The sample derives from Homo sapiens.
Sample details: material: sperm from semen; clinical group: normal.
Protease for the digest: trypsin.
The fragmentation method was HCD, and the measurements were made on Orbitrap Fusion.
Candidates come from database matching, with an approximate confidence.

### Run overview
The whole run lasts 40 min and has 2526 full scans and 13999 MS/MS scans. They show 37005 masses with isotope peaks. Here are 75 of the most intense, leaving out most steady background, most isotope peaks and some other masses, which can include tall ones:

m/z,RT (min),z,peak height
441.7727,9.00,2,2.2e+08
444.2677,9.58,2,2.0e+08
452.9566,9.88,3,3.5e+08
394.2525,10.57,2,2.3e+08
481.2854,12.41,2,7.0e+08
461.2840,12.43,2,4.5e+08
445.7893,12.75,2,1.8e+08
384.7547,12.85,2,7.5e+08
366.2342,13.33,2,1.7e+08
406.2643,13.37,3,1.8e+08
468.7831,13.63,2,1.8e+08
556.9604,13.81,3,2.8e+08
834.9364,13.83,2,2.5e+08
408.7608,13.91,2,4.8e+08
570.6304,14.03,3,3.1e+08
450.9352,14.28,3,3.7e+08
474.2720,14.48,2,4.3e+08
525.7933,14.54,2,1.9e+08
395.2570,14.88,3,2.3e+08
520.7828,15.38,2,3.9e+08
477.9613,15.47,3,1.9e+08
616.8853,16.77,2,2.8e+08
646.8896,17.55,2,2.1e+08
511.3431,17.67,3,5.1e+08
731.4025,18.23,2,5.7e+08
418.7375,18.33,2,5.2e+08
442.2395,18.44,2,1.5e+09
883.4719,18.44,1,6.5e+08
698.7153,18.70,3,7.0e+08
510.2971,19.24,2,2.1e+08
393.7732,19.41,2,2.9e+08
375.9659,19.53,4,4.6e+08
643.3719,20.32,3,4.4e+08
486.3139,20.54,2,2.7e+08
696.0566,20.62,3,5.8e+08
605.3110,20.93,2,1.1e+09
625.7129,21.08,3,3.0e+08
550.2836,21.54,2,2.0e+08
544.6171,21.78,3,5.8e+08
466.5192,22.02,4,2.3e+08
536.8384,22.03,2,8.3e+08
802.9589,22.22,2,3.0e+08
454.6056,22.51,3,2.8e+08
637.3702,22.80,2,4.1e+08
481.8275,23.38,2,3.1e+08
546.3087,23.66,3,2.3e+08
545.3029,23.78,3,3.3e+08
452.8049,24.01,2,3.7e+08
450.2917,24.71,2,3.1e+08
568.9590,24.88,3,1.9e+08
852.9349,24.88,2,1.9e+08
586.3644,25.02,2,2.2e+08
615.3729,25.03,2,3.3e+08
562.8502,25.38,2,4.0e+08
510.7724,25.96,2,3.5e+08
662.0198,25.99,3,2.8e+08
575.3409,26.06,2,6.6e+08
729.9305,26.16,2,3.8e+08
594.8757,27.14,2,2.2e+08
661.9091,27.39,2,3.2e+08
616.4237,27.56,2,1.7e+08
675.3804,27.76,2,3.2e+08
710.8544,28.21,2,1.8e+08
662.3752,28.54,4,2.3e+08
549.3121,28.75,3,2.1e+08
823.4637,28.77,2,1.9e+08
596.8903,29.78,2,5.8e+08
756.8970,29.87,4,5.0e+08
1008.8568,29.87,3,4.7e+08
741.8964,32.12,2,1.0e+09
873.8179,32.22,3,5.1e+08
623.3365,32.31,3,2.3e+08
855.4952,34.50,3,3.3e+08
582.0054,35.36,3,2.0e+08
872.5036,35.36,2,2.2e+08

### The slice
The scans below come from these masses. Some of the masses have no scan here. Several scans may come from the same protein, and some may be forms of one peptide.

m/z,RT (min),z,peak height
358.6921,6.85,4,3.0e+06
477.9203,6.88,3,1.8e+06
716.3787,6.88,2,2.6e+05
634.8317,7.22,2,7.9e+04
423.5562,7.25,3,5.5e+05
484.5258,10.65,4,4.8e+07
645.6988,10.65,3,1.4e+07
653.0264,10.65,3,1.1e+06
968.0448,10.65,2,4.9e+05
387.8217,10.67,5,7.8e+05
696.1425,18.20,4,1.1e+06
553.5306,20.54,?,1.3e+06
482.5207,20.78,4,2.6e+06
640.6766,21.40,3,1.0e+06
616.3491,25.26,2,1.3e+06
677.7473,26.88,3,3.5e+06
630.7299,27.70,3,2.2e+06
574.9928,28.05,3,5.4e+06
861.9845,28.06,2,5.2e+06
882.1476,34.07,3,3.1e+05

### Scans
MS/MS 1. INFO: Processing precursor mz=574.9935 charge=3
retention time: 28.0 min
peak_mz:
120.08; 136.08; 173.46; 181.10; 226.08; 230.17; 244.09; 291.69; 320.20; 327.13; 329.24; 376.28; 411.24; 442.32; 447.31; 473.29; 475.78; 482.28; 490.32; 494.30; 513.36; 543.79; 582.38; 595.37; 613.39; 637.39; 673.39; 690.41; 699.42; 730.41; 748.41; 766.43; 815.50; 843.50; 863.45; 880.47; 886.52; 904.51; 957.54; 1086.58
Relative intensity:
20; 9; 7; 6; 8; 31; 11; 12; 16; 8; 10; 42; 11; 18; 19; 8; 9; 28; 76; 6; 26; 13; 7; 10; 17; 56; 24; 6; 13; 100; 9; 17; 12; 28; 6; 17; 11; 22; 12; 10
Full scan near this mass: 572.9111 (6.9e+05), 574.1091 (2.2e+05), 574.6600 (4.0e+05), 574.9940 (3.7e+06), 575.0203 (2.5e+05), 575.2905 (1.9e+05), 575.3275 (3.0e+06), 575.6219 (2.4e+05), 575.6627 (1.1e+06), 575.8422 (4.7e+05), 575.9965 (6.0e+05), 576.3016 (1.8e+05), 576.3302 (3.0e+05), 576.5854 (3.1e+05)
Possible identities:
1) [TMT6plex]-VLAC[Carbamidomethyl]GLNEFNK[TMT6plex] - almost certain, 99%
From: Serine/threonine-protein kinase Nek9 (NEK9, Q8TD19)
Peak identities:
F immonium 120.08
int(NE-H2O) 226.08
whole tag 230.17
int(NE) 244.09
b1 329.24
y1 376.28
b2 442.32
y2-NH3 473.29
y2 490.32
b3 513.36
y3 637.39
b4 673.39
b5 730.41
y4 766.43
a6 815.50
b6 843.50
y5-NH3 863.45
y5 880.47
b7 957.54
b8 1086.58

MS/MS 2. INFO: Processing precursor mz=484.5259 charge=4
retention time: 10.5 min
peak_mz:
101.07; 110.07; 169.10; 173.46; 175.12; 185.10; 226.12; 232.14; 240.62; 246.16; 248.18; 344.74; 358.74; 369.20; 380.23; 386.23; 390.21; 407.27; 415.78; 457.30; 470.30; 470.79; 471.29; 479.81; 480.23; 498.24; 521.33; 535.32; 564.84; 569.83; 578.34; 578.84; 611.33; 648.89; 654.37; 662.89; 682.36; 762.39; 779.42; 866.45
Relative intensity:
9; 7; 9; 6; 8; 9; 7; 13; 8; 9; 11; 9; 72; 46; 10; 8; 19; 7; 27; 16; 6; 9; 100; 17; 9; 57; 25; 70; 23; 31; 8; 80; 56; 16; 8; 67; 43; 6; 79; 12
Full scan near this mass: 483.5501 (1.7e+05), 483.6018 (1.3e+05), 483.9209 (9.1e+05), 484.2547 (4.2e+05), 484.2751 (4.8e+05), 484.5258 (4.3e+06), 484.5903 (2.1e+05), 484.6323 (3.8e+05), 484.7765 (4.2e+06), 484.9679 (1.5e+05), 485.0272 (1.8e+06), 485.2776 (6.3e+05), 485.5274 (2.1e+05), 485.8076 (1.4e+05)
Possible identities:
1) [TMT6plex]-EK[TMT6plex]PQQSPAIEHGR - almost certain, 99%
From: Myeloid leukemia factor 1 (MLF1, P58340)
Peak identities:
Q immonium 101.07
H immonium 110.07
int(PA) 169.10
y1 175.12
y3^2 185.10
int(PQ) 226.12
y2 232.14
y4-H2O^2 240.62
b2^2 358.74
y3 369.20
y7^2 390.21
b3^2 407.27
b4^2 471.29
y4-H2O 480.23
y4 498.24
b5^2 535.32
b6-H2O^2 569.83
b6^2 578.84
y5 611.33
b8-NH3^2 654.37
b8^2 662.89
y6 682.36
y7-NH3 762.39
y7 779.42
y8 866.45

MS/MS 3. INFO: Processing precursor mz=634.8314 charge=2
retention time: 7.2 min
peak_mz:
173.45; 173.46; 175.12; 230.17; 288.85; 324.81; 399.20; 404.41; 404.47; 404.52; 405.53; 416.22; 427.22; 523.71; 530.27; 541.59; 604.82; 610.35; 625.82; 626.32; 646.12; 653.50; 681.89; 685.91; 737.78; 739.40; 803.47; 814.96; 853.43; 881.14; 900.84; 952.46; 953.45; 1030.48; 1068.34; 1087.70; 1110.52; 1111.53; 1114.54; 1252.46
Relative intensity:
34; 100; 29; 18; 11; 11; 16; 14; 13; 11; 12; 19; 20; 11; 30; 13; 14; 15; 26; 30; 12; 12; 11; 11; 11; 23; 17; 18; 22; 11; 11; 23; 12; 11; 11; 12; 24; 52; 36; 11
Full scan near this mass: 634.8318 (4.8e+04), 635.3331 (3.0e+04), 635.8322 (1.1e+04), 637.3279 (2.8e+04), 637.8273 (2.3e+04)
Possible identities:
1) [TMT6plex]-SVGHENPGSR - almost certain, 99%
From: Myeloid leukemia factor 1 (MLF1, P58340)
Peak identities:
y1 175.12
whole tag 230.17
y4-NH3 399.20
y4 416.22
b6^2 427.22
y5 530.27
b4 610.35
parent-H2O^2 625.82
parent-NH3^2 626.32
b5 739.40
b6 853.43
y9 952.46

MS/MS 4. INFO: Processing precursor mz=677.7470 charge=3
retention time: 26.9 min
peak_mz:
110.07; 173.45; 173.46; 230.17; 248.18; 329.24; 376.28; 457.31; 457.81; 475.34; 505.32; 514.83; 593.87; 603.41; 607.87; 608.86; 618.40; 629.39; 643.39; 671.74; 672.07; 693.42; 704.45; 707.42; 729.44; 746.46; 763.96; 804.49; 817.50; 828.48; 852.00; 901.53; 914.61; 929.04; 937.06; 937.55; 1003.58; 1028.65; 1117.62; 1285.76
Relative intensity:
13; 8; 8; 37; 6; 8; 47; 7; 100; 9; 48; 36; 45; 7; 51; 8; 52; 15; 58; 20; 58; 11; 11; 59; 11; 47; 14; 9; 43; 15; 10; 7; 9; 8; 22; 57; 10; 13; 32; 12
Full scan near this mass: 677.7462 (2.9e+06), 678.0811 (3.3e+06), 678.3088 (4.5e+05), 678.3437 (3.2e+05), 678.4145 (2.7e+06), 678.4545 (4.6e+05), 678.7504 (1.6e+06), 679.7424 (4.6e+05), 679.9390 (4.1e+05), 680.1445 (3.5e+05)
Possible identities:
1) [TMT6plex]-VK[TMT6plex]LDNWAQLEK[TMT6plex] - almost certain, 99%
From: Spermatogenesis-associated protein 4 (SPATA4, Q8NEY3)
Peak identities:
whole tag 230.17
b1 329.24
y1 376.28
b4^2 457.81
y2 505.32
b5^2 514.83
b6^2 607.87
y3 618.40
b7^2 643.39
parent-H2O^3 671.74
parent-NH3^3 672.07
b8^2 707.42
y4-NH3 729.44
y4 746.46
b9^2 763.96
y5 817.50
b10^2 828.48
y10^2 852.00
b4 914.61
y6 1003.58
b5 1028.65
y7 1117.62
b7 1285.76

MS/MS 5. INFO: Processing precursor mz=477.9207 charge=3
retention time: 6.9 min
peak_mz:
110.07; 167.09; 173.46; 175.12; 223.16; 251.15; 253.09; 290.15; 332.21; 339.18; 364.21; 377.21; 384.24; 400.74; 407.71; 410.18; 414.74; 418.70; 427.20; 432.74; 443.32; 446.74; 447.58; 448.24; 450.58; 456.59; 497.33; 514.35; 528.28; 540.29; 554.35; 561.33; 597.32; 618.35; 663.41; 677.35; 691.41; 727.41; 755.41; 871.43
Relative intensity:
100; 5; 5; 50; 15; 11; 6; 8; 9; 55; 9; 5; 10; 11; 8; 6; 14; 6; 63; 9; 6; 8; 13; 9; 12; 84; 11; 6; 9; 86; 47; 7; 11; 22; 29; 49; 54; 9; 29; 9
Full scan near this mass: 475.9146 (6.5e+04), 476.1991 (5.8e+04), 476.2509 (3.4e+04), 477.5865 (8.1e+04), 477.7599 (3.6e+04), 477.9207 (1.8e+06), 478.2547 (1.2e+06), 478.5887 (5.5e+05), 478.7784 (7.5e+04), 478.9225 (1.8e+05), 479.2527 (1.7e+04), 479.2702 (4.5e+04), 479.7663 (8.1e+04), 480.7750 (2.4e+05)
Possible identities:
1) [TMT6plex]-M[Oxidation]AIGHHIHDR - almost certain, 99%
From: Myeloid leukemia factor 1 (MLF1, P58340)
Peak identities:
H immonium 110.07
y1 175.12
int(HI-CO) 223.16
int(HI) 251.15
int(HD) 253.09
y2 290.15
y5^2 339.18
b1 377.21
b2-CH4SO 384.24
y6^2 407.71
y3-NH3 410.18
y3 427.20
b6^2 446.74
b2 448.24
parent-CH4SO^3 456.59
b3-CH4SO 497.33
y9^2 528.28
y4 540.29
b4-CH4SO 554.35
b3 561.33
b4 618.35
y5 677.35
b5-CH4SO 691.41
a5 727.41
b5 755.41
y7 871.43

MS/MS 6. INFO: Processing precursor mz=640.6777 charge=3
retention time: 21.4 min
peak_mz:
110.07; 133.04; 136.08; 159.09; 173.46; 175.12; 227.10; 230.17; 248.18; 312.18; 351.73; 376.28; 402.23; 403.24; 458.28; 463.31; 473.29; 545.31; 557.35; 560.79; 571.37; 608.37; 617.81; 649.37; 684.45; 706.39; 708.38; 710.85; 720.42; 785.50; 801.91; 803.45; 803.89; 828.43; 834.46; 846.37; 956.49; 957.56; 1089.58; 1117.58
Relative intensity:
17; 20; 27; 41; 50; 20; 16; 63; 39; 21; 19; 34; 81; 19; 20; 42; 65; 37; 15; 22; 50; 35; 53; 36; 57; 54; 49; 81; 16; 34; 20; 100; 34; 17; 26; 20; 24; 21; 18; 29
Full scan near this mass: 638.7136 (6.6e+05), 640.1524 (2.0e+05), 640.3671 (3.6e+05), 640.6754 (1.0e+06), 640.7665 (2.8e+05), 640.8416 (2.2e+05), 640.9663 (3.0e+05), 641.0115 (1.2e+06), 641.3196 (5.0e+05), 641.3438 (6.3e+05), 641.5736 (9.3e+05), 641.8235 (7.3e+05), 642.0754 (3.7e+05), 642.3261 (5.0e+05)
Possible identities: unassigned

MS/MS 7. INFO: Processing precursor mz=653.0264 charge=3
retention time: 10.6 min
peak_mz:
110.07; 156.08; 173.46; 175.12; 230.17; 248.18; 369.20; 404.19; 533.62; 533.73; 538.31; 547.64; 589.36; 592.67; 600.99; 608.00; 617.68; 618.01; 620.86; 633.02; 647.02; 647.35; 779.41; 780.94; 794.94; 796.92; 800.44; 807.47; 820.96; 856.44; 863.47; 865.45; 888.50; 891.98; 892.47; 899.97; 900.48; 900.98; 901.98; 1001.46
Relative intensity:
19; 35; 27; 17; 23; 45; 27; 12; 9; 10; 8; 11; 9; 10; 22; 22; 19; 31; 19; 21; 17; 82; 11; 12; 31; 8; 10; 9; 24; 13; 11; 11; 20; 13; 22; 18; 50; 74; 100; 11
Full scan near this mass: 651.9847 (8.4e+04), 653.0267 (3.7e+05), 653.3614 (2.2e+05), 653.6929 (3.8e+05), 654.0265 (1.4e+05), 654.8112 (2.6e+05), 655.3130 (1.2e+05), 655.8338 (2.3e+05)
Possible identities:
1) [TMT6plex]-EK[TMT6plex]PQQSPAIEHGR with a sodium ion in place of a proton (+21.982 Da); the site is not settled - less likely, 25%
From: Myeloid leukemia factor 1 (MLF1, P58340), if the peptide is right
Peak identities:
H immonium 110.07
y1 175.12
whole tag 230.17
y3 369.20
parent-H2O^3 647.02
parent-NH3^3 647.35
y7 779.41
b10^2 794.94
b11^2 863.47
b12^2 891.98

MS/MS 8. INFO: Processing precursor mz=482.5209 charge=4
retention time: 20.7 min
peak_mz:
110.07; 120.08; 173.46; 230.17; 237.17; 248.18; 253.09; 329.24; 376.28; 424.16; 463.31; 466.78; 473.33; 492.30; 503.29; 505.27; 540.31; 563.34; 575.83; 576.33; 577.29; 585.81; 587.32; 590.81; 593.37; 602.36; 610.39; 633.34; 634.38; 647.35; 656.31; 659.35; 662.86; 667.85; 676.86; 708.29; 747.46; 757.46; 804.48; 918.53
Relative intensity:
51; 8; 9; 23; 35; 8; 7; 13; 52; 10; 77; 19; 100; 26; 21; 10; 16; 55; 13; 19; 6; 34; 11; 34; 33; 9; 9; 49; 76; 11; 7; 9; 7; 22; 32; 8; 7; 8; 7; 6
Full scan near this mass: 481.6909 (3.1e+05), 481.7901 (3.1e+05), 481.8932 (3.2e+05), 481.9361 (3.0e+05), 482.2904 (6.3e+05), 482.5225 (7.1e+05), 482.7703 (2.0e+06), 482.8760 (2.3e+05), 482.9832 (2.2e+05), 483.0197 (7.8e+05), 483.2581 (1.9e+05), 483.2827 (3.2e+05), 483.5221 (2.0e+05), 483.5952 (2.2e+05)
Possible identities:
1) [TMT6plex]-VYAALGNHDFHPK[TMT6plex] - almost certain, 99%
From: Acid sphingomyelinase-like phosphodiesterase 3b (SMPDL3B, Q92485)
Peak identities:
H immonium 110.07
F immonium 120.08
whole tag 230.17
y2^2 237.17
int(HD) 253.09
b1 329.24
y1 376.28
int(GNHD) 424.16
y2 473.33
b2 492.30
b3 563.34
b9-NH3^2 577.29
b9^2 585.81
y8^2 590.81
y3-NH3 593.37
y3 610.39
b4 634.38
y9^2 647.35
b10^2 659.35
b5 747.46
y4 757.46
b6 804.48
b7 918.53

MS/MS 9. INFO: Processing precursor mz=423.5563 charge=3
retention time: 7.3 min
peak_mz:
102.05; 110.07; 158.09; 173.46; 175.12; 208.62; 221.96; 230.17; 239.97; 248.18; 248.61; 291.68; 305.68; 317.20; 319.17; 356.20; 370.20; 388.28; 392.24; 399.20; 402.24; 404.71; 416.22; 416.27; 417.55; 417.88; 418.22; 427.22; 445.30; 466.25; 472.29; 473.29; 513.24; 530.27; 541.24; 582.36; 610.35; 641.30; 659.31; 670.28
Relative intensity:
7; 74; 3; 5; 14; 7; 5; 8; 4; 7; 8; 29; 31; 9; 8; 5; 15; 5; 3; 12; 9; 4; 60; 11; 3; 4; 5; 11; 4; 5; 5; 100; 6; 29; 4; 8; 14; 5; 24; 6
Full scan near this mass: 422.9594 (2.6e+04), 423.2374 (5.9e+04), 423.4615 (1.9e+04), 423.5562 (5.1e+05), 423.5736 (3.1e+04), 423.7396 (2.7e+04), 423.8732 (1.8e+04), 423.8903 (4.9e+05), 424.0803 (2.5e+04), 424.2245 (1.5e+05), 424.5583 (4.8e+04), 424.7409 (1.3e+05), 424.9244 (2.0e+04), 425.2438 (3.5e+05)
Same neutral mass as scan 3, at another charge and at about the same time. The peaks in common include scan 3's b4, b6^2, y1, y4 and y5.
Possible identities:
1) [TMT6plex]-SVGHENPGSR - almost certain, 99%
From: Myeloid leukemia factor 1 (MLF1, P58340)
Peak identities:
E immonium 102.05
H immonium 110.07
y1-NH3 158.09
y1 175.12
y4^2 208.62
whole tag 230.17
b4^2 305.68
b1 317.20
y3 319.17
b5^2 370.20
a2 388.28
y4-NH3 399.20
y4 416.22
b2 416.27
parent-H2O^3 417.55
parent-NH3^3 417.88
b6-H2O^2 418.22
b6^2 427.22
a3 445.30
b3 473.29
y5-NH3 513.24
y5 530.27
a4 582.36
b4 610.35
y6-H2O 641.30
y6 659.31

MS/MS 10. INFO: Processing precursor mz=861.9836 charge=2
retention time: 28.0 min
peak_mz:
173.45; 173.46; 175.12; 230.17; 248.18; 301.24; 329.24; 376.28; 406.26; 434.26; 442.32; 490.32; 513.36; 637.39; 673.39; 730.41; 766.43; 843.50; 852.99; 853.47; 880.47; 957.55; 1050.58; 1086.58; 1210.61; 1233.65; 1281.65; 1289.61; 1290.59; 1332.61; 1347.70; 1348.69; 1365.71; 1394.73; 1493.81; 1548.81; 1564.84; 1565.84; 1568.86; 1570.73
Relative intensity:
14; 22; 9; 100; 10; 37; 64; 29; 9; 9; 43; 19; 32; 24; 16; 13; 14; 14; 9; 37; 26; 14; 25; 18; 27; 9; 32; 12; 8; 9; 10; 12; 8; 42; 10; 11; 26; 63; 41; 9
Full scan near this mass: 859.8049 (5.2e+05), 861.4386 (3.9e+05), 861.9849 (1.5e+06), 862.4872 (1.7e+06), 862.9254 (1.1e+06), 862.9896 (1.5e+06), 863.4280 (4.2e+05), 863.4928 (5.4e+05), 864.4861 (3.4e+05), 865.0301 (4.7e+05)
Same neutral mass as scan 1, at another charge and at about the same time. Shared peaks include that scan's b6, b7, b8, y1, y2, y3, y4 and y5.
Possible identities:
1) [TMT6plex]-VLAC[Carbamidomethyl]GLNEFNK[TMT6plex] - almost certain, 99%
From: Serine/threonine-protein kinase Nek9 (NEK9, Q8TD19)
Peak identities:
whole tag 230.17
a1 301.24
b1 329.24
y1 376.28
b2 442.32
y2 490.32
b3 513.36
y3 637.39
b4 673.39
b5 730.41
y4 766.43
b6 843.50
parent-H2O^2 852.99
parent-NH3^2 853.47
y5 880.47
b7 957.55
y7 1050.58
b8 1086.58
y8 1210.61
b9 1233.65
y9 1281.65
b10 1347.70
b10 isotope 1348.69
y10 1394.73

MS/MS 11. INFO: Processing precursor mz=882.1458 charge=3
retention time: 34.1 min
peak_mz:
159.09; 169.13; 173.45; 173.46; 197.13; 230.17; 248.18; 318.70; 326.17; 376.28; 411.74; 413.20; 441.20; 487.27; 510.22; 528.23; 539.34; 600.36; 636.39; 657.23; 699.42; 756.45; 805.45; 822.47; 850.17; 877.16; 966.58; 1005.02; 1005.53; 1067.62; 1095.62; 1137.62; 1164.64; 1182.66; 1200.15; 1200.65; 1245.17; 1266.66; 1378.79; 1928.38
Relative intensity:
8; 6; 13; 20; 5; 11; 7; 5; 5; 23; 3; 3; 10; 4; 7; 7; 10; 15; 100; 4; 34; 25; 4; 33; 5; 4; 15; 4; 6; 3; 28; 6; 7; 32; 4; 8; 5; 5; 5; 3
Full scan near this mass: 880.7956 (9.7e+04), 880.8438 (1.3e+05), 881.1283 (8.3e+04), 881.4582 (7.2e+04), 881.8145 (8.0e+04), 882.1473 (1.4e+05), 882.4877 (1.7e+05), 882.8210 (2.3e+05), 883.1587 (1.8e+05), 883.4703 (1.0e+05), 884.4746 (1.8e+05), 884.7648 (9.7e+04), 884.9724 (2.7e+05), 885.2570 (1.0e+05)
Possible identities:
1) [TMT6plex]-EQIVGPLESPVEDSLWPYK[TMT6plex] - almost certain, 99%
From: Deoxynucleoside triphosphate triphosphohydrolase SAMHD1 (SAMHD1, Q9Y3Z3)
Peak identities:
W immonium 159.09
int(PV-CO) 169.13
int(PV) 197.13
whole tag 230.17
y3^2 318.70
int(PVE) 326.17
y1 376.28
y4^2 411.74
int(ESPV) 413.20
int(PVED) 441.20
b2 487.27
int(PVEDS) 528.23
y2 539.34
b3 600.36
y3 636.39
b4 699.42
b5 756.45
y4-NH3 805.45
y4 822.47
b7 966.58
a8 1067.62
b8 1095.62
y7 1137.62
b9-H2O 1164.64
b9 1182.66
y8 1266.66
b11 1378.79

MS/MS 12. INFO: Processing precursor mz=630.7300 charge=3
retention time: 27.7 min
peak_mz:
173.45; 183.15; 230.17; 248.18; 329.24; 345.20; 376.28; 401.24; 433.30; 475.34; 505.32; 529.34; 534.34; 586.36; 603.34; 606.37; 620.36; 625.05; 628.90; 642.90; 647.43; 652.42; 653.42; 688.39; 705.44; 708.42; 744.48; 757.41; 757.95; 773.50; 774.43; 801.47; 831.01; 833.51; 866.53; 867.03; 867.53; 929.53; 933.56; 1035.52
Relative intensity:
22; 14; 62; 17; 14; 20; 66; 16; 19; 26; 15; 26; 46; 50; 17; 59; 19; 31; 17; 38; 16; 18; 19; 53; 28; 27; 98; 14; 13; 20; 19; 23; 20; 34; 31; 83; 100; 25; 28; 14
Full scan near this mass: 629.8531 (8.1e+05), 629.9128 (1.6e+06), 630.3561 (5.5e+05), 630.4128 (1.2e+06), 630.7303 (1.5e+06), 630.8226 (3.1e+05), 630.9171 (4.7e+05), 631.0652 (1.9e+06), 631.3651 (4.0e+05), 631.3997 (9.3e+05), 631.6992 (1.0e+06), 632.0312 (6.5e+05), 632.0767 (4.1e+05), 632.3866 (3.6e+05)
Possible identities:
1) [TMT6plex]-DLK[TMT6plex]LENIMVK[TMT6plex] - almost certain, 99%
From: Serine/threonine-protein kinase 33 (STK33, Q9BYT3)
Peak identities:
whole tag 230.17
b1 345.20
y1 376.28
y2 475.34
b5^2 529.34
b6^2 586.36
parent-NH3^3 625.05
b7^2 642.90
b8^2 708.42
b9^2 757.95
y9^2 773.50
y5 833.51

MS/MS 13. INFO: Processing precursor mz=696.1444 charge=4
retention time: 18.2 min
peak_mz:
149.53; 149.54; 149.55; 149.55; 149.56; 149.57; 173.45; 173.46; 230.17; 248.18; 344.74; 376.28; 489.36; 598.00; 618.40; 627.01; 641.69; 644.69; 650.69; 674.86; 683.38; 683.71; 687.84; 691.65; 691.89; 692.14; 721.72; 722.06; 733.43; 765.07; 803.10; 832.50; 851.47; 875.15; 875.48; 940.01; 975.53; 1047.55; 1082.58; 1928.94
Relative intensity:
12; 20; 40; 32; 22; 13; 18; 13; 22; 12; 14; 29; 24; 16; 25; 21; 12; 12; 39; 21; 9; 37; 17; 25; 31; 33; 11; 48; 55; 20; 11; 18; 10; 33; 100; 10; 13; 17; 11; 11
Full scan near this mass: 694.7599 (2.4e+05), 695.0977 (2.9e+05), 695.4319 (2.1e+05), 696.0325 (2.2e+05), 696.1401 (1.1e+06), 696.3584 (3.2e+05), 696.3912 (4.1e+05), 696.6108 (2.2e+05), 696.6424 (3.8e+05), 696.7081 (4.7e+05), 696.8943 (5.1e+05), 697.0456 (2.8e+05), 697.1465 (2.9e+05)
Possible identities:
1) [TMT6plex]-TK[TMT6plex]PESSK[TMT6plex]GC[Carbamidomethyl]ESAVDELK[TMT6plex] - almost certain, 99%
From: Shootin-1 (SHTN1, A0MZ66)
Peak identities:
whole tag 230.17
b2^2 344.74
y1 376.28
y2 489.36
b10^3 598.00
y3 618.40
b11^3 627.01
b12^3 650.69
b13^3 683.71
b14^3 722.06
y4 733.43
b15^3 765.07
y5 832.50
b11^2 940.01
b12^2 975.53
y15^2 1047.55
b14^2 1082.58

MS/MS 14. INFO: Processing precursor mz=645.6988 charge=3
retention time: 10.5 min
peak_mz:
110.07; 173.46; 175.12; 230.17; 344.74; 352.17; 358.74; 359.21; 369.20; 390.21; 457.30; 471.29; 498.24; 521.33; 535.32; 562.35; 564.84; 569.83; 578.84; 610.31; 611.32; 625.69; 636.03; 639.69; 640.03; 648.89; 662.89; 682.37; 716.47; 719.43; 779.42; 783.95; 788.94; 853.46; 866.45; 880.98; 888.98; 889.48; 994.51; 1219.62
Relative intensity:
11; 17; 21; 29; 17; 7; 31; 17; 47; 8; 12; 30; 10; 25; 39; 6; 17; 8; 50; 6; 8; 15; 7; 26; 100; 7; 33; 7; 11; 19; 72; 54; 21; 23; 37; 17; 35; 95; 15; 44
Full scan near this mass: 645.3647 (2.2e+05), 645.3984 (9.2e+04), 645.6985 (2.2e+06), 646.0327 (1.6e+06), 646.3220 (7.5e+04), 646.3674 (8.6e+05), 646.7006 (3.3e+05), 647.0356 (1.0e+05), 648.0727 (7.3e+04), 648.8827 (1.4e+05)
Same neutral mass as scan 2, at another charge and at about the same time. Recurring here: that scan's y1, y3, y4, y5, y6, y7, y7^2 and y8.
Possible identities:
1) [TMT6plex]-EK[TMT6plex]PQQSPAIEHGR - almost certain, 99%
From: Myeloid leukemia factor 1 (MLF1, P58340)
Peak identities:
H immonium 110.07
y1 175.12
whole tag 230.17
y3-NH3 352.17
b2^2 358.74
b1 359.21
y3 369.20
y7^2 390.21
b4^2 471.29
y4 498.24
b5^2 535.32
b6-H2O^2 569.83
b6^2 578.84
y11^2 610.31
y5 611.32
parent-H2O^3 639.69
parent-NH3^3 640.03
b8^2 662.89
y6 682.37
b2 716.47
b9^2 719.43
y7 779.42
b10^2 783.95
y12^2 788.94
y8 866.45
y9 994.51
y11 1219.62

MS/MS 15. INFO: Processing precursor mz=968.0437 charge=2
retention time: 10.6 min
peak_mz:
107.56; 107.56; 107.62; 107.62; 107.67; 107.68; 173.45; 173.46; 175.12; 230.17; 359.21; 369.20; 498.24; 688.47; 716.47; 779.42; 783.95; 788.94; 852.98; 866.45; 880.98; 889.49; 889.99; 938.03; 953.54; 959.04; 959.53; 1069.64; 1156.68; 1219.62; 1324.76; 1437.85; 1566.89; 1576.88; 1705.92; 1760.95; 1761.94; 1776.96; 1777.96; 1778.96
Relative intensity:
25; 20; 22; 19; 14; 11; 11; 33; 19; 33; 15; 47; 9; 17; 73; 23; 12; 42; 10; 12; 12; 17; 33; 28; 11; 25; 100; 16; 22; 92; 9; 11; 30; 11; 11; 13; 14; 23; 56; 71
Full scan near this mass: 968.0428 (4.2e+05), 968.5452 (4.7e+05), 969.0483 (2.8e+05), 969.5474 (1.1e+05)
The same neutral mass as scan 2, at another charge and at about the same time. Shared peaks include scan 2's y1, y3, y4, y7 and y8.
Possible identities:
1) [TMT6plex]-EK[TMT6plex]PQQSPAIEHGR - almost certain, 99%
From: Myeloid leukemia factor 1 (MLF1, P58340)
Peak identities:
y1 175.12
whole tag 230.17
b1 359.21
y3 369.20
y4 498.24
a2 688.47
b2 716.47
y7 779.42
b10^2 783.95
y12^2 788.94
y8 866.45
b12^2 880.98
parent-H2O^2 959.04
parent-NH3^2 959.53
b5 1069.64
b6 1156.68
y11 1219.62
b8 1324.76
b9 1437.85
b10 1566.89
y12 1576.88

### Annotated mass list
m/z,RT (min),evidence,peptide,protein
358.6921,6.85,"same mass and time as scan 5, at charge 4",[TMT6plex]-M[Oxidation]AIGHHIHDR,MLF1
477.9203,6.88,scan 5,[TMT6plex]-M[Oxidation]AIGHHIHDR,MLF1
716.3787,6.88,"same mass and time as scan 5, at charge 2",[TMT6plex]-M[Oxidation]AIGHHIHDR,MLF1
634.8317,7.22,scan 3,[TMT6plex]-SVGHENPGSR,MLF1
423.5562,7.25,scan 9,[TMT6plex]-SVGHENPGSR,MLF1
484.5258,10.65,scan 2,[TMT6plex]-EK[TMT6plex]PQQSPAIEHGR,MLF1
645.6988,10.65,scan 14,[TMT6plex]-EK[TMT6plex]PQQSPAIEHGR,MLF1
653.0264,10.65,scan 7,[TMT6plex]-EK[TMT6plex]PQQSPAIEHGR + a sodium ion in place of a proton (+21.982 Da) (site open) (only a guess),"MLF1, if the peptide is right"
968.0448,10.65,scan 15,[TMT6plex]-EK[TMT6plex]PQQSPAIEHGR,MLF1
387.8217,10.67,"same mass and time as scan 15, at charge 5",[TMT6plex]-EK[TMT6plex]PQQSPAIEHGR,MLF1
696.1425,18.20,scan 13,[TMT6plex]-TK[TMT6plex]PESSK[TMT6plex]GC[Carbamidomethyl]ESAVDELK[TMT6plex],SHTN1
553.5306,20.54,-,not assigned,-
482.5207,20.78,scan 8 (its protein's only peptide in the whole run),[TMT6plex]-VYAALGNHDFHPK[TMT6plex],SMPDL3B (rests on one peptide)
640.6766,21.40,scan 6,not assigned,-
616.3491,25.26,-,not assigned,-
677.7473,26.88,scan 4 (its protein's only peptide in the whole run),[TMT6plex]-VK[TMT6plex]LDNWAQLEK[TMT6plex],SPATA4 (rests on one peptide)
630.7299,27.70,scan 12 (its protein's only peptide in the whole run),[TMT6plex]-DLK[TMT6plex]LENIMVK[TMT6plex],STK33 (rests on one peptide)
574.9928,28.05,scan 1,[TMT6plex]-VLAC[Carbamidomethyl]GLNEFNK[TMT6plex],NEK9
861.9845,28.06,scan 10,[TMT6plex]-VLAC[Carbamidomethyl]GLNEFNK[TMT6plex],NEK9
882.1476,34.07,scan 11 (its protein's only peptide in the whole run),[TMT6plex]-EQIVGPLESPVEDSLWPYK[TMT6plex],SAMHD1 (rests on one peptide)

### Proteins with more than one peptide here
- Scans 2, 3, 5, 9, 14 and 15: 3 peptides of Myeloid leukemia factor 1 (MLF1, P58340). These scans cover residues 154-163, 220-229 and 235-247 of its 268 residues. Scan 7 may belong here too.